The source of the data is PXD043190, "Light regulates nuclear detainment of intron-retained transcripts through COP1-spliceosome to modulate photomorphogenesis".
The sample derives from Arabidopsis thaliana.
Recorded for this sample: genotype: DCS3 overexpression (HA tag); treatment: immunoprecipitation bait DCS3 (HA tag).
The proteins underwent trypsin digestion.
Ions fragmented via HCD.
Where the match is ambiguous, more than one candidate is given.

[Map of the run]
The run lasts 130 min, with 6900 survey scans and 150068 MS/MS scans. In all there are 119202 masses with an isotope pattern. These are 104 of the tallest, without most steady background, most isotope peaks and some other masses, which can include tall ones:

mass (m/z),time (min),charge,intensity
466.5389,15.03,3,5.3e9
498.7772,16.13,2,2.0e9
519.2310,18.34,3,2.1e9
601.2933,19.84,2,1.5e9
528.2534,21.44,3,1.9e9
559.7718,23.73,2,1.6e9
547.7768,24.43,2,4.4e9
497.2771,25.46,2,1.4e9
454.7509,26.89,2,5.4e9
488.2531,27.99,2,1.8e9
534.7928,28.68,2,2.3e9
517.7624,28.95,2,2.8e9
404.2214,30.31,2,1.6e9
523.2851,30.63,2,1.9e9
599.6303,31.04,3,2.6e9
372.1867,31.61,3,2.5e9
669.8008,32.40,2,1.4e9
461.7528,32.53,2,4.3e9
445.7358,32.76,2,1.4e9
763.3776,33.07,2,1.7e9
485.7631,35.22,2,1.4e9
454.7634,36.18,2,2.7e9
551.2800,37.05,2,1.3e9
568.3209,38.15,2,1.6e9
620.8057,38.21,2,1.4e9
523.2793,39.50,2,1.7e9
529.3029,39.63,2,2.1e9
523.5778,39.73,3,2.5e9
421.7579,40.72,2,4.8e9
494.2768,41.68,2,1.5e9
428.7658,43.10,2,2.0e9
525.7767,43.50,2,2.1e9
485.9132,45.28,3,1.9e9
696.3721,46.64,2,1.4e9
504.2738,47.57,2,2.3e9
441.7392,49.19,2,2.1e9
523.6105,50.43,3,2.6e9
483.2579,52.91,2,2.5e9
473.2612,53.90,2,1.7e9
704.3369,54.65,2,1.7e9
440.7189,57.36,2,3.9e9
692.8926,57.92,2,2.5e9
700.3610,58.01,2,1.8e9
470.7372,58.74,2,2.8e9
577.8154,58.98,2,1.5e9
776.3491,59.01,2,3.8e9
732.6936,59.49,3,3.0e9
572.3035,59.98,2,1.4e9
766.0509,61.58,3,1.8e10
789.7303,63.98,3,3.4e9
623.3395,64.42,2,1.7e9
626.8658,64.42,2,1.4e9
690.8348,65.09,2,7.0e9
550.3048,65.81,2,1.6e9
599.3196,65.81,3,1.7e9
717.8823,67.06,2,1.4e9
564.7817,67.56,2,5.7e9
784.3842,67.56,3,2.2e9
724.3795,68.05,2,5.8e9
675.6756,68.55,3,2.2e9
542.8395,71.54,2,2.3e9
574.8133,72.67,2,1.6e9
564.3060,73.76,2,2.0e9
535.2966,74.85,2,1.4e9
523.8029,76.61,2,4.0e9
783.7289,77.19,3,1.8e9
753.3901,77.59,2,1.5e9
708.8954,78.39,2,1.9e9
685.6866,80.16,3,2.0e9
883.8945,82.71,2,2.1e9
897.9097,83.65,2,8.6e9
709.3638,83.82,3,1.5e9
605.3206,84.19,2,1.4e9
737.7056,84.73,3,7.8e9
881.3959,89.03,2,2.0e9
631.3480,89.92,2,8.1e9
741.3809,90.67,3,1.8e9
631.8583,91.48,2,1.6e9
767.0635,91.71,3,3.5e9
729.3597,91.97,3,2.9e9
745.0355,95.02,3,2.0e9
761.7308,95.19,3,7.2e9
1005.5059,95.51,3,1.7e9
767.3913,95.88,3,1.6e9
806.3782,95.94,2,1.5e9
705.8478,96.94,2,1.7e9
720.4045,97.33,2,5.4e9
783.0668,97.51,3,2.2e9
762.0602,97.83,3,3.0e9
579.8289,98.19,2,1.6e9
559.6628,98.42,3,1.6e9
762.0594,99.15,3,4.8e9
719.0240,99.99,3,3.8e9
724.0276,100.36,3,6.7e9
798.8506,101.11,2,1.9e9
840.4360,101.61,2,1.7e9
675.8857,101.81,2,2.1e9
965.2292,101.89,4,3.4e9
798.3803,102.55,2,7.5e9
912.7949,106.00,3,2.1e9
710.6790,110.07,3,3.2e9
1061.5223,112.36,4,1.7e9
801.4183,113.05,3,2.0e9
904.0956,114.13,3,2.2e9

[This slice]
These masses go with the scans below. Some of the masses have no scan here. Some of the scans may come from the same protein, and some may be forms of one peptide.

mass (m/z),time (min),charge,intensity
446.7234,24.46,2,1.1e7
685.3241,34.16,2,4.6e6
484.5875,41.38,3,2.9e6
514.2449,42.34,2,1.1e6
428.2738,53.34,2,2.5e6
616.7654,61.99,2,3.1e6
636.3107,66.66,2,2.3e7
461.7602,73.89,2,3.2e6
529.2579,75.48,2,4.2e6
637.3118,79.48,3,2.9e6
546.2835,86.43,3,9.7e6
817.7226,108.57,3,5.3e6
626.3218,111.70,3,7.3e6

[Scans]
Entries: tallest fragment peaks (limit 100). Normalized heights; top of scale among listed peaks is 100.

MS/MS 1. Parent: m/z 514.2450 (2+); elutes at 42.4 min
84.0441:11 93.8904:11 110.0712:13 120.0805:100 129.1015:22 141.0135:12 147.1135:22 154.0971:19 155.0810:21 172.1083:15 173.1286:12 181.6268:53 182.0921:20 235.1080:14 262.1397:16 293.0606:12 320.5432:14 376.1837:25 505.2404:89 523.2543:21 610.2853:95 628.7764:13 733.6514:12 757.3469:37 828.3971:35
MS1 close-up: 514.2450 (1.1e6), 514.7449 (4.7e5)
Match: QAAFSFNDK
Reliability: 99%
Protein: Zinc finger CCCH domain-containing protein 67 (At5g63260, Q5RJC5)
Peak annotations:
84.0441	imm. Q-NH3
120.0805	imm. F
129.1015	y1-H2O
147.1135	y1
172.1083	a2
182.0921	b2-H2O
235.1080	int FS
262.1397	y2
376.1837	y3
505.2404	b5
523.2543	y4
610.2853	y5
757.3469	y6
828.3971	y7

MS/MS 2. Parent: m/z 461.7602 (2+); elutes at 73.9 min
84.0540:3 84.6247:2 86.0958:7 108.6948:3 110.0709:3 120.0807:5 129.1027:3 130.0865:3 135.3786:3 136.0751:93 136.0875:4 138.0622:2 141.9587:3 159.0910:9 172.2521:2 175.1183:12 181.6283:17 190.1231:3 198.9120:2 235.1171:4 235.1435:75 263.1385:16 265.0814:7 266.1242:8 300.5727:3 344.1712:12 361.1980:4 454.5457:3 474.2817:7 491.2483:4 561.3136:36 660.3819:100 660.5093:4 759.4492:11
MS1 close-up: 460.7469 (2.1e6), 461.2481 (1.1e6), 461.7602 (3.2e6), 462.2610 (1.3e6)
Match: YVVSLWR
Reliability: 99%
Protein: DUF7906 domain-containing protein (AXX17_At5g57430, A0A178UTU7)
Peak annotations:
86.0958	imm. L/I
136.0751	imm. Y
159.0910	imm. W
175.1183	y1
235.1435	a2
263.1385	b2
344.1712	y2-NH3
361.1980	y2
474.2817	y3
561.3136	y4
660.3819	y5
759.4492	y6

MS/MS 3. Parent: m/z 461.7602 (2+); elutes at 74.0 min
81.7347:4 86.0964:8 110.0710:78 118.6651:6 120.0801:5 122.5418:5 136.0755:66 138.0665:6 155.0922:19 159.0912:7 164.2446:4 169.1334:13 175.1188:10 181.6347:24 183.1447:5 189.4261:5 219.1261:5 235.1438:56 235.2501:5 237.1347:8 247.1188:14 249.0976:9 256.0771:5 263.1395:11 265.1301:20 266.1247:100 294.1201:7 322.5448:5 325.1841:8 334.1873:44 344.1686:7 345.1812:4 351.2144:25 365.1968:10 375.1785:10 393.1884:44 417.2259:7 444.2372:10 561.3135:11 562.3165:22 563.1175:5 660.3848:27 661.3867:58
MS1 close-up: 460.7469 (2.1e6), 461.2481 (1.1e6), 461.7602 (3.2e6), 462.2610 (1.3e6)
The same precursor as scan 2 and at about the same time. Recurring here: scan 2's b2, y1, y4 and y5.
Match: YVVSLWR
Reliability: 85%
Protein: DUF7906 domain-containing protein (AXX17_At5g57430, A0A178UTU7)
Peak annotations:
86.0964	imm. L/I
136.0755	imm. Y
159.0912	imm. W
175.1188	y1
235.1438	a2
263.1395	b2
344.1686	y2-NH3
561.3135	y4
562.3165	b5
660.3848	y5

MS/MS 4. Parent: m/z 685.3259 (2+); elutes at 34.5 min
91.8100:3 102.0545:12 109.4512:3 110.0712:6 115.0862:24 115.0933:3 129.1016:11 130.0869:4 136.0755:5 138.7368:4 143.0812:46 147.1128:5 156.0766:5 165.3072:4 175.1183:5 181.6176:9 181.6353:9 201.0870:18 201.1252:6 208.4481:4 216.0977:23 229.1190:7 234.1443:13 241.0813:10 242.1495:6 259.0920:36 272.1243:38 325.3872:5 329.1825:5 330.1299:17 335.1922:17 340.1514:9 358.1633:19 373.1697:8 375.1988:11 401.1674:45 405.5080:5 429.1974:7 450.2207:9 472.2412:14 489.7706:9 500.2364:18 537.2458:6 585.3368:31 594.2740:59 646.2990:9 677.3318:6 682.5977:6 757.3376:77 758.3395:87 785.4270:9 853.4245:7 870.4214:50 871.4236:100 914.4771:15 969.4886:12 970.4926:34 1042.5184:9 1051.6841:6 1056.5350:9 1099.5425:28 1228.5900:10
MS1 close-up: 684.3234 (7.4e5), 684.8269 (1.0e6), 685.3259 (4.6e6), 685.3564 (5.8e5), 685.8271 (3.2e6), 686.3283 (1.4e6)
Match: AAEEVIYGSDTSK
Reliability: 99%
Protein: Probable inactive ATP-dependent zinc metalloprotease FTSHI 1, chloroplastic (FTSHI1, O22993)
Peak annotations:
102.0545	imm. E
115.0862	a2
129.1016	y1-H2O
130.0869	y1-NH3
136.0755	imm. Y
143.0812	b2
147.1128	y1
234.1443	y2
272.1243	b3
330.1299	int AEE
335.1922	y3
340.1514	int EEV-H2O
358.1633	int EEV
373.1697	a4
401.1674	b4
429.1974	int AEEV
450.2207	y4
472.2412	a5
500.2364	b5
594.2740	y6
757.3376	y7
870.4214	y8
969.4886	y9

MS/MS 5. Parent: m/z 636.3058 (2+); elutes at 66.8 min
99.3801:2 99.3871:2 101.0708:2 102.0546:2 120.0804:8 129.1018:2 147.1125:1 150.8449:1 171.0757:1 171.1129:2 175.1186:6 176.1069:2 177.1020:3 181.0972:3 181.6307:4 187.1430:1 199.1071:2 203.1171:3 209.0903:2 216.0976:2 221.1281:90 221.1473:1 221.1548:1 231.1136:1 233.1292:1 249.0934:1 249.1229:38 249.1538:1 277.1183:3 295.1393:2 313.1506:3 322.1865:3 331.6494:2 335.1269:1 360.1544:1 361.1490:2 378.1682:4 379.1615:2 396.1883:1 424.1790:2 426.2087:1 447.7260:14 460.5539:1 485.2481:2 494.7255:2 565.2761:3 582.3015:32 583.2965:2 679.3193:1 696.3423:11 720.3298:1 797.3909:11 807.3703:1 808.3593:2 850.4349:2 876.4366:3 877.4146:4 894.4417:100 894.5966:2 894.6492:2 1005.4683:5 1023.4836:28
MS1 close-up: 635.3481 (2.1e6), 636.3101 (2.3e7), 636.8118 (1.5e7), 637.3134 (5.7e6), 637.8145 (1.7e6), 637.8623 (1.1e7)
Match: TFEPTNPYFR
Reliability: 99%
Protein: B3 domain-containing protein REM19 (REM19, Q9XIB5)
Peak annotations:
102.0546	imm. E
120.0804	imm. F
171.1129	int PT-CO
175.1186	y1
181.0972	int PT-H2O
199.1071	int PT
216.0976	int TN
221.1281	a2
231.1136	b2-H2O
249.1229	b2
277.1183	int FE
295.1393	int PTN-H2O
313.1506	int PTN
322.1865	y2
360.1544	b3-H2O
378.1682	b3
447.7260	y7++
485.2481	y3
565.2761	y4-NH3
582.3015	y4
679.3193	y5-NH3
696.3423	y5
720.3298	int PTNPYF
797.3909	y6
876.4366	y7-H2O
877.4146	y7-NH3
894.4417	y7
1005.4683	y8-H2O
1023.4836	y8

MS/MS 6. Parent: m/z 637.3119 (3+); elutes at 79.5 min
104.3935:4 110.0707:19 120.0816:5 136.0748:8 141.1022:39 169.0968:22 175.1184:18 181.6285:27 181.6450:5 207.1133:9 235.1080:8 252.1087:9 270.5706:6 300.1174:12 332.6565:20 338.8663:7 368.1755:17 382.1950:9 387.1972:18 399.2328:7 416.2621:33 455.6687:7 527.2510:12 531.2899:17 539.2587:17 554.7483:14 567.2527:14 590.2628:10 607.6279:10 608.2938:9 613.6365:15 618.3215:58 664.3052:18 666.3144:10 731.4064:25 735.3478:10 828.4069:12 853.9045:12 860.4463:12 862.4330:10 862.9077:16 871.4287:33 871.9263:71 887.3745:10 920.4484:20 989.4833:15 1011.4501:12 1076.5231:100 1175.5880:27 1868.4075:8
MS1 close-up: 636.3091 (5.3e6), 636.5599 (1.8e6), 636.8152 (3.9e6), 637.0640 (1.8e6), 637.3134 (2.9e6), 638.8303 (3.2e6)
Match: APSDLNHVSEELSDQLR
Reliability: 99%
Protein: Zinc finger CCCH domain-containing protein 67 (At5g63260, Q5RJC5)
Peak annotations:
110.0707	imm. H
141.1022	a2
169.0968	b2
175.1184	y1
252.1087	int NH
300.1174	int PSD
368.1755	b7++
399.2328	y3-NH3
416.2621	y3
531.2899	y4
590.2628	b11++
613.6365	y16+++
618.3215	y5
664.3052	int PSDLNH
731.4064	y6
735.3478	b7
860.4463	y7
862.9077	y15-NH3++
871.4287	y15++
989.4833	y8
1076.5231	y9
1175.5880	y10

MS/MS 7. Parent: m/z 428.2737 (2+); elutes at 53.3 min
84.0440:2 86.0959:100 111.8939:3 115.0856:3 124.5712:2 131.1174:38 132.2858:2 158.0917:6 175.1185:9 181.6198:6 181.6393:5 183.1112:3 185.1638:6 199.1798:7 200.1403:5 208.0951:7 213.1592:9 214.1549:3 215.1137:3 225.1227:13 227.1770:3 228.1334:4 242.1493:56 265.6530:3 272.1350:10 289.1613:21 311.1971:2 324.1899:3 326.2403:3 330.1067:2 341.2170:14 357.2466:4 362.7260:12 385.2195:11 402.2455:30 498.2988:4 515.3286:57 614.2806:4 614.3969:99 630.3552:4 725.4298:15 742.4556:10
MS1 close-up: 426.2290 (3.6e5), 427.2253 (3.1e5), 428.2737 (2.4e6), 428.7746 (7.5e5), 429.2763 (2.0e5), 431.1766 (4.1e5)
Match: LQVLLGGR
Reliability: 99%
Protein: Probable inactive ATP-dependent zinc metalloprotease FTSHI 1, chloroplastic (FTSHI1, O22993)
Peak annotations:
84.0440	imm. Q-NH3
86.0959	imm. L/I
158.0917	y1-NH3
175.1185	y1
185.1638	int VL-CO
199.1798	int LL-CO
200.1403	int QV-CO
213.1592	int VL
214.1549	a2
215.1137	y2-NH3
225.1227	b2-NH3
227.1770	int LL
228.1334	int QV
242.1493	b2
272.1350	y3-NH3
289.1613	y3
324.1899	b3-NH3
326.2403	int VLL
341.2170	b3
385.2195	y4-NH3
402.2455	y4
498.2988	y5-NH3
515.3286	y5
614.3969	y6
725.4298	y7-NH3
742.4556	y7

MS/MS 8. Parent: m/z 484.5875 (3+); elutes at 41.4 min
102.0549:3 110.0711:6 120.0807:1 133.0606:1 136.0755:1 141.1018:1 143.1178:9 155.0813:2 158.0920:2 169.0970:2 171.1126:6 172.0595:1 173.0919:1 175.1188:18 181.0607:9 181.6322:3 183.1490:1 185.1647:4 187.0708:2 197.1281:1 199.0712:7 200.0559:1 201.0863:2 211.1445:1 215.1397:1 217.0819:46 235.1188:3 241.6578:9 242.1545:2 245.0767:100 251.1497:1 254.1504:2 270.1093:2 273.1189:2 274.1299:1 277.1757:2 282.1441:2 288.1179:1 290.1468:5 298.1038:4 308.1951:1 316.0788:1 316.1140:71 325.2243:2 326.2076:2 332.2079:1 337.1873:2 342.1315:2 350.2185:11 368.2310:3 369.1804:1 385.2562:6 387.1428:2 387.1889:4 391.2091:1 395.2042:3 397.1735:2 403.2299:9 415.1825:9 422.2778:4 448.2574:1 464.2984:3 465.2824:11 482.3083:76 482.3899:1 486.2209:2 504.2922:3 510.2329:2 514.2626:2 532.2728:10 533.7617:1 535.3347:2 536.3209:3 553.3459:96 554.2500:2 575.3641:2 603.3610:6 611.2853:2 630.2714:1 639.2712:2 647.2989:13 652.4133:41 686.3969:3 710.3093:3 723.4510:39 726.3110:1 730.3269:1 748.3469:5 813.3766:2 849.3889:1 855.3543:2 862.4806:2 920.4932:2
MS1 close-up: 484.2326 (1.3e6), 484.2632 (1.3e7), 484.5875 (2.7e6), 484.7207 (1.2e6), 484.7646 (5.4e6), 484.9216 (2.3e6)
Match: VIHPGVTTDEIDR
Reliability: 90%
Protein: Methionine aminopeptidase 1A (MAP1A, Q9SLN5)
Peak annotations:
102.0549	imm. E
110.0711	imm. H
158.0920	y1-NH3
175.1188	y1
185.1647	a2
273.1189	y2-NH3
290.1468	y2
332.2079	b3-H2O
350.2185	b3
403.2299	y3
504.2922	b5
514.2626	y4-H2O
532.2728	y4
575.3641	a6
603.3610	b6
630.2714	y5-NH3
647.2989	y5
686.3969	b7-H2O
748.3469	y6
849.3889	y7
Probable second peptide in the scan: DEAVAPPLR [z=2] - b2 245.0767, b3 316.1140, y3 385.2562, b4 415.1825, y4 482.3083, b5 486.2209, y5 553.3459, y6 652.4133, y7 723.4510

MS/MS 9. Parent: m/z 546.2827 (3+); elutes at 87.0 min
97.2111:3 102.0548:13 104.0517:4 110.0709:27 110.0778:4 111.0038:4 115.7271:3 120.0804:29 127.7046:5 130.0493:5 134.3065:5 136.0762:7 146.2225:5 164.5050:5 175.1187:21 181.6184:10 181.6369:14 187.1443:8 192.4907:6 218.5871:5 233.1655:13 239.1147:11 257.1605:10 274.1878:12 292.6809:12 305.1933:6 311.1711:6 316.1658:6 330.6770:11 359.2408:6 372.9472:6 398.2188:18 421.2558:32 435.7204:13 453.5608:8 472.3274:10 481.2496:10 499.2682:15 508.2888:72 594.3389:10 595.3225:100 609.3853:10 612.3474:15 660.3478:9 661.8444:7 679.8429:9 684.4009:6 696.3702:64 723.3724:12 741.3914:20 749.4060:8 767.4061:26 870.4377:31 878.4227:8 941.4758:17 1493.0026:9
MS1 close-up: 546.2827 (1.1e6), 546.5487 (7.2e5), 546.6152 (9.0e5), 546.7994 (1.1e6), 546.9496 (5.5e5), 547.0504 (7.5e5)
Match: FLHTLEEATSSFVR
Reliability: 99%
Protein: DUF7906 domain-containing protein (AXX17_At5g57430, A0A178UTU7)
Peak annotations:
102.0548	imm. E
110.0709	imm. H
120.0804	imm. F
175.1187	y1
233.1655	a2
239.1147	int HT
257.1605	y2-NH3
274.1878	y2
398.2188	b3
421.2558	y3
435.7204	b7++
499.2682	b4
508.2888	y4
594.3389	b5-H2O
595.3225	y5
612.3474	b5
679.8429	y12-H2O++
696.3702	y6
741.3914	b6
767.4061	y7
870.4377	b7
941.4758	b8

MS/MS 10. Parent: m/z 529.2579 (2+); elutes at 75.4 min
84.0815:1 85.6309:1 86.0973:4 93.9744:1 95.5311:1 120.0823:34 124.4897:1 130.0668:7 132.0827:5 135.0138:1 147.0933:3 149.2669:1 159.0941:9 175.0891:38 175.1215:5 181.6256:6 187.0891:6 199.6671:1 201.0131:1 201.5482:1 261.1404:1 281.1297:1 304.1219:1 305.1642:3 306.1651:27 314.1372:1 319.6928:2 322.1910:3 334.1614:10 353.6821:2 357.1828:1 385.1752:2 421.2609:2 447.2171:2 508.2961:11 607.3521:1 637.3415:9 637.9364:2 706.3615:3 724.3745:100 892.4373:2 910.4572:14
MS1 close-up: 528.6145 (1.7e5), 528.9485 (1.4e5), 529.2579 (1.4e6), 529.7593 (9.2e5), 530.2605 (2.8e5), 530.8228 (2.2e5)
Match: FWSESVFR
Reliability: 99%
Protein: DUF7906 domain-containing protein (AXX17_At5g57430, A0A178UTU7)
Peak annotations:
120.0823	imm. F
159.0941	imm. W
175.1215	y1
305.1642	y2-NH3
306.1651	a2
322.1910	y2
334.1614	b2
353.6821	y6-H2O++
421.2609	y3
447.2171	y7-NH3++
508.2961	y4
637.3415	y5
706.3615	y6-H2O
724.3745	y6
892.4373	y7-H2O
910.4572	y7

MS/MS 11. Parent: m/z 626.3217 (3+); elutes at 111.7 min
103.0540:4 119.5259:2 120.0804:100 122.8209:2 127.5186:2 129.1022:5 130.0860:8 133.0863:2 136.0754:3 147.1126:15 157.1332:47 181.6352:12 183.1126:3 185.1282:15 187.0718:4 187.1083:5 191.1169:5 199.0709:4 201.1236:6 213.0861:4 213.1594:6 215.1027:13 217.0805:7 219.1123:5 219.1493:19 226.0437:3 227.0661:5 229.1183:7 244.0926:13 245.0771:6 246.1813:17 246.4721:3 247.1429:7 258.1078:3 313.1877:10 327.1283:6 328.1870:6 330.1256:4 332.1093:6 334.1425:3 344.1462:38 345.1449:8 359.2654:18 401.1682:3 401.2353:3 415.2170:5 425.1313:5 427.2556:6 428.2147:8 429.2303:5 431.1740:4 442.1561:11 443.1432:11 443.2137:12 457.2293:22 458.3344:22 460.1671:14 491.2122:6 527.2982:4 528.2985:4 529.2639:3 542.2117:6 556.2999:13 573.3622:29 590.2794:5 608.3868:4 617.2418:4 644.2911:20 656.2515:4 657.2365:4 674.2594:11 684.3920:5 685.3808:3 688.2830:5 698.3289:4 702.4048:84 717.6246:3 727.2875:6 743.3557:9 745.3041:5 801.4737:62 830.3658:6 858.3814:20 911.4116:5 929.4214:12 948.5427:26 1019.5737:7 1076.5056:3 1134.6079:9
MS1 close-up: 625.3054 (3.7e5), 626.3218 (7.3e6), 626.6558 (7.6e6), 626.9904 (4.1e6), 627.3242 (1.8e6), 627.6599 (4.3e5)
Match: AIQDTDVDAFVEDVLVK
Reliability: 99%
Protein: Sucrase/ferredoxin-like family protein (At3g27570, F4IWK4)
Peak annotations:
120.0804	imm. F
129.1022	y1-H2O
130.0860	y1-NH3
147.1126	y1
157.1332	a2
185.1282	b2
187.0718	int DA
187.1083	int DV-CO
191.1169	int AF-CO
199.0709	int DT-H2O
201.1236	int VE-CO
213.1594	int VL
215.1027	int DV
217.0805	int DT
219.1123	int AF
219.1493	int FV-CO
227.0661	int ED-H2O
229.1183	int VE
244.0926	int QD
245.0771	int ED
246.1813	y2
247.1429	int FV
313.1877	b3
328.1870	int DVL
332.1093	int DTD
334.1425	int DAF
344.1462	int VED
359.2654	y3
401.1682	int DVDA
401.2353	y7++
427.2556	int DVLV
428.2147	b4
443.2137	int VEDV
457.2293	int EDVL
458.3344	y4
460.1671	int QDTD
491.2122	int FVED
529.2639	b5
573.3622	y5
644.2911	b6
684.3920	y6-H2O
685.3808	y6-NH3
702.4048	y6
743.3557	b7
801.4737	y7
858.3814	b8
911.4116	b9-H2O
929.4214	b9
948.5427	y8
1019.5737	y9
1134.6079	y10

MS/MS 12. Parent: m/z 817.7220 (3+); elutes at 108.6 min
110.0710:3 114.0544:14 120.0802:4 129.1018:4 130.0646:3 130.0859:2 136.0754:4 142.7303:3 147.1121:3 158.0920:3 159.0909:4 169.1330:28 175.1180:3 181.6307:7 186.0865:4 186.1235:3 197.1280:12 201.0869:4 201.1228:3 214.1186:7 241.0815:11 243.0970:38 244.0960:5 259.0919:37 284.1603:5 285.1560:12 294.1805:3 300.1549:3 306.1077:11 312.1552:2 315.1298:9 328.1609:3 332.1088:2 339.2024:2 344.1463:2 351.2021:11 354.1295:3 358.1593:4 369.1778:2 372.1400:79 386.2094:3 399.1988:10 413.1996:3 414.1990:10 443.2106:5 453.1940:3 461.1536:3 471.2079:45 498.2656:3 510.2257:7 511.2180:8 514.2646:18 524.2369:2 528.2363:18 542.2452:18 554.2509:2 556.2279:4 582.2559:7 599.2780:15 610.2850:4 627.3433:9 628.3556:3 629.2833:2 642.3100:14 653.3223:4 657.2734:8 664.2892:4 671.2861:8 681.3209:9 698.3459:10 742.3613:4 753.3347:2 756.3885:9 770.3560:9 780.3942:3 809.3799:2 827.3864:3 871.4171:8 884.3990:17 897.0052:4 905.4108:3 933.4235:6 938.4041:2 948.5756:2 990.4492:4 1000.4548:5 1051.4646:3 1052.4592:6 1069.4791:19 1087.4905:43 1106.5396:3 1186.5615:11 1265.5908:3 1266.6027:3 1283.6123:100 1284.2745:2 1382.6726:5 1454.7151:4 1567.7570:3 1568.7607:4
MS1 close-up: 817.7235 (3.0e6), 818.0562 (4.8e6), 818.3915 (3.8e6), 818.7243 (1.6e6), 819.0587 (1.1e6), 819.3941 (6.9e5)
Match: (+42.01)-AEEVAENVNAVPVSEDELYGFK
Reliability: 99%
Protein: Sucrase/ferredoxin-like family protein (At3g27570, F4IWK4)
Peak annotations:
114.0544	b1
120.0802	imm. F
129.1018	y1-H2O
130.0859	y1-NH3
136.0754	imm. Y
147.1121	y1
158.0920	int NA-CO
169.1330	int VP-CO
186.0865	int NA
186.1235	int NV-CO
197.1280	int VP
201.0869	int AE
214.1186	int NV
241.0815	int EE-H2O
243.0970	b2
259.0919	int EE
284.1603	int PVS
285.1560	int VNA
294.1805	y2
300.1549	int EVA
315.1298	int AEN
328.1609	int NVN
332.1088	int SED
344.1463	a3
351.2021	y3
354.1295	b3-H2O
358.1593	int EEV
372.1400	b3
399.1988	int NVNA
413.1996	int PVSE
414.1990	int VAEN
443.2106	a4
453.1940	b4-H2O
461.1536	int SEDE
471.2079	b4
514.2646	y4
524.2369	b5-H2O
542.2452	b5
627.3433	y5
642.3100	y11++
657.2734	int PVSEDE
671.2861	b6
756.3885	y6
871.4171	y7
884.3990	b8
1000.4548	y8
1051.4646	b10-H2O
1052.4592	b10-NH3
1069.4791	b10
1087.4905	y9
1186.5615	y10
1265.5908	b12
1266.6027	b12 iso1
1283.6123	y11
1382.6726	y12
1567.7570	y14
1568.7607	y14 iso1

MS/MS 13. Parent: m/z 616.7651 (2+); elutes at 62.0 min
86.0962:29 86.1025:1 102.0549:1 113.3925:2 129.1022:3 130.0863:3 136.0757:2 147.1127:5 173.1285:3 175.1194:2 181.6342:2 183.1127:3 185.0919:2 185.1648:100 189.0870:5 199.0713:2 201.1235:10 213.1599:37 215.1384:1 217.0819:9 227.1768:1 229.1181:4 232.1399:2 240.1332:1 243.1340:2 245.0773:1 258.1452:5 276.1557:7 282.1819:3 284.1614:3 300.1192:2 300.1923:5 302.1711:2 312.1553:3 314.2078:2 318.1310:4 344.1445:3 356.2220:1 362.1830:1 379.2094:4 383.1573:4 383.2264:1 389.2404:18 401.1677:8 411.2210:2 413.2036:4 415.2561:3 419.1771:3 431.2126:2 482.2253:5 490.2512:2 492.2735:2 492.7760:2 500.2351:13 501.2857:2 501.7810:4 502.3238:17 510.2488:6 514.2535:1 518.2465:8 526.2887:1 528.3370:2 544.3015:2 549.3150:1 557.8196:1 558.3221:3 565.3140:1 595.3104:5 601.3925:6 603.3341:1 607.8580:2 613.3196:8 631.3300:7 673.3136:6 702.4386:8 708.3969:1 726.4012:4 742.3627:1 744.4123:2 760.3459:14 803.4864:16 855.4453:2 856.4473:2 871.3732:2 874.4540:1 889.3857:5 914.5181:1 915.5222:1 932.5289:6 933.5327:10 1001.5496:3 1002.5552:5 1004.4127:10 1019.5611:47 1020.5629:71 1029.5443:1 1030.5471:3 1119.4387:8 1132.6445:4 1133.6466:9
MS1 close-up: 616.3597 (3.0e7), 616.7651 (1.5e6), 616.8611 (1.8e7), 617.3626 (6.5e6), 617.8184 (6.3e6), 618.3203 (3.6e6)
Match: LDDESYMFGR
Reliability: 99%
Protein: Probable inactive ATP-dependent zinc metalloprotease FTSHI 1, chloroplastic (FTSHI1, O22993)
Peak annotations:
86.0962	imm. L/I
102.0549	imm. E
136.0757	imm. Y
175.1194	y1
201.1235	a2
229.1181	b2
232.1399	y2
344.1445	b3
362.1830	y3-NH3
379.2094	y3
510.2488	y4
673.3136	y5
760.3459	y6
871.3732	y7-H2O
889.3857	y7
1004.4127	y8
1119.4387	y9
Probable second peptide in the scan: VLSETTVILEK [z=2] - y1 147.1127, b2 213.1599, y2 276.1557, b3 300.1923, y3 389.2404, y4 502.3238, y5 601.3925, b6 631.3300, y6 702.4386, y7 803.4864, y8 932.5289, y9 1019.5611, y10 1132.6445

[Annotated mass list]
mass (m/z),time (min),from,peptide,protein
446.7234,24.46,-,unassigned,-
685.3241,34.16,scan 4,AAEEVIYGSDTSK,FTSHI1
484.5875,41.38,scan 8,VIHPGVTTDEIDR,MAP1A
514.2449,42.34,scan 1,QAAFSFNDK,At5g63260
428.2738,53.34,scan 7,LQVLLGGR,FTSHI1
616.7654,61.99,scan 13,LDDESYMFGR,FTSHI1
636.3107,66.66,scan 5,TFEPTNPYFR,REM19
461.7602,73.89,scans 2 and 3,YVVSLWR,DUF7906 domain-containing protein (A0A178UTU7)
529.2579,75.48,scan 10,FWSESVFR,DUF7906 domain-containing protein (A0A178UTU7)
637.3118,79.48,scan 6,APSDLNHVSEELSDQLR,At5g63260
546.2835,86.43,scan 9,FLHTLEEATSSFVR,DUF7906 domain-containing protein (A0A178UTU7)
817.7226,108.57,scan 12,(+42.01)-AEEVAENVNAVPVSEDELYGFK,Sucrase/ferredoxin-like family protein (F4IWK4)
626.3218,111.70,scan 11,AIQDTDVDAFVEDVLVK,Sucrase/ferredoxin-like family protein (F4IWK4)

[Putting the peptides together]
- Scans 1 and 6: 2 peptides of Zinc finger CCCH domain-containing protein 67 (At5g63260, Q5RJC5). These scans cover residues 33-49 and 367-375 of its 435 residues.
- Scans 2, 3, 9 and 10: 3 peptides of DUF7906 domain-containing protein (AXX17_At5g57430, A0A178UTU7). These scans cover residues 56-63, 856-862 and 879-892 of its 945 residues.
- Scans 4, 7 and 13: 3 peptides of Probable inactive ATP-dependent zinc metalloprotease FTSHI 1, chloroplastic (FTSHI1, O22993). These scans cover residues 742-751 and 759-779 of its 946 residues.
- Scans 11 and 12: 2 peptides of Sucrase/ferredoxin-like family protein (At3g27570, F4IWK4). These scans cover residues 41-62 and 146-162 of its 379 residues.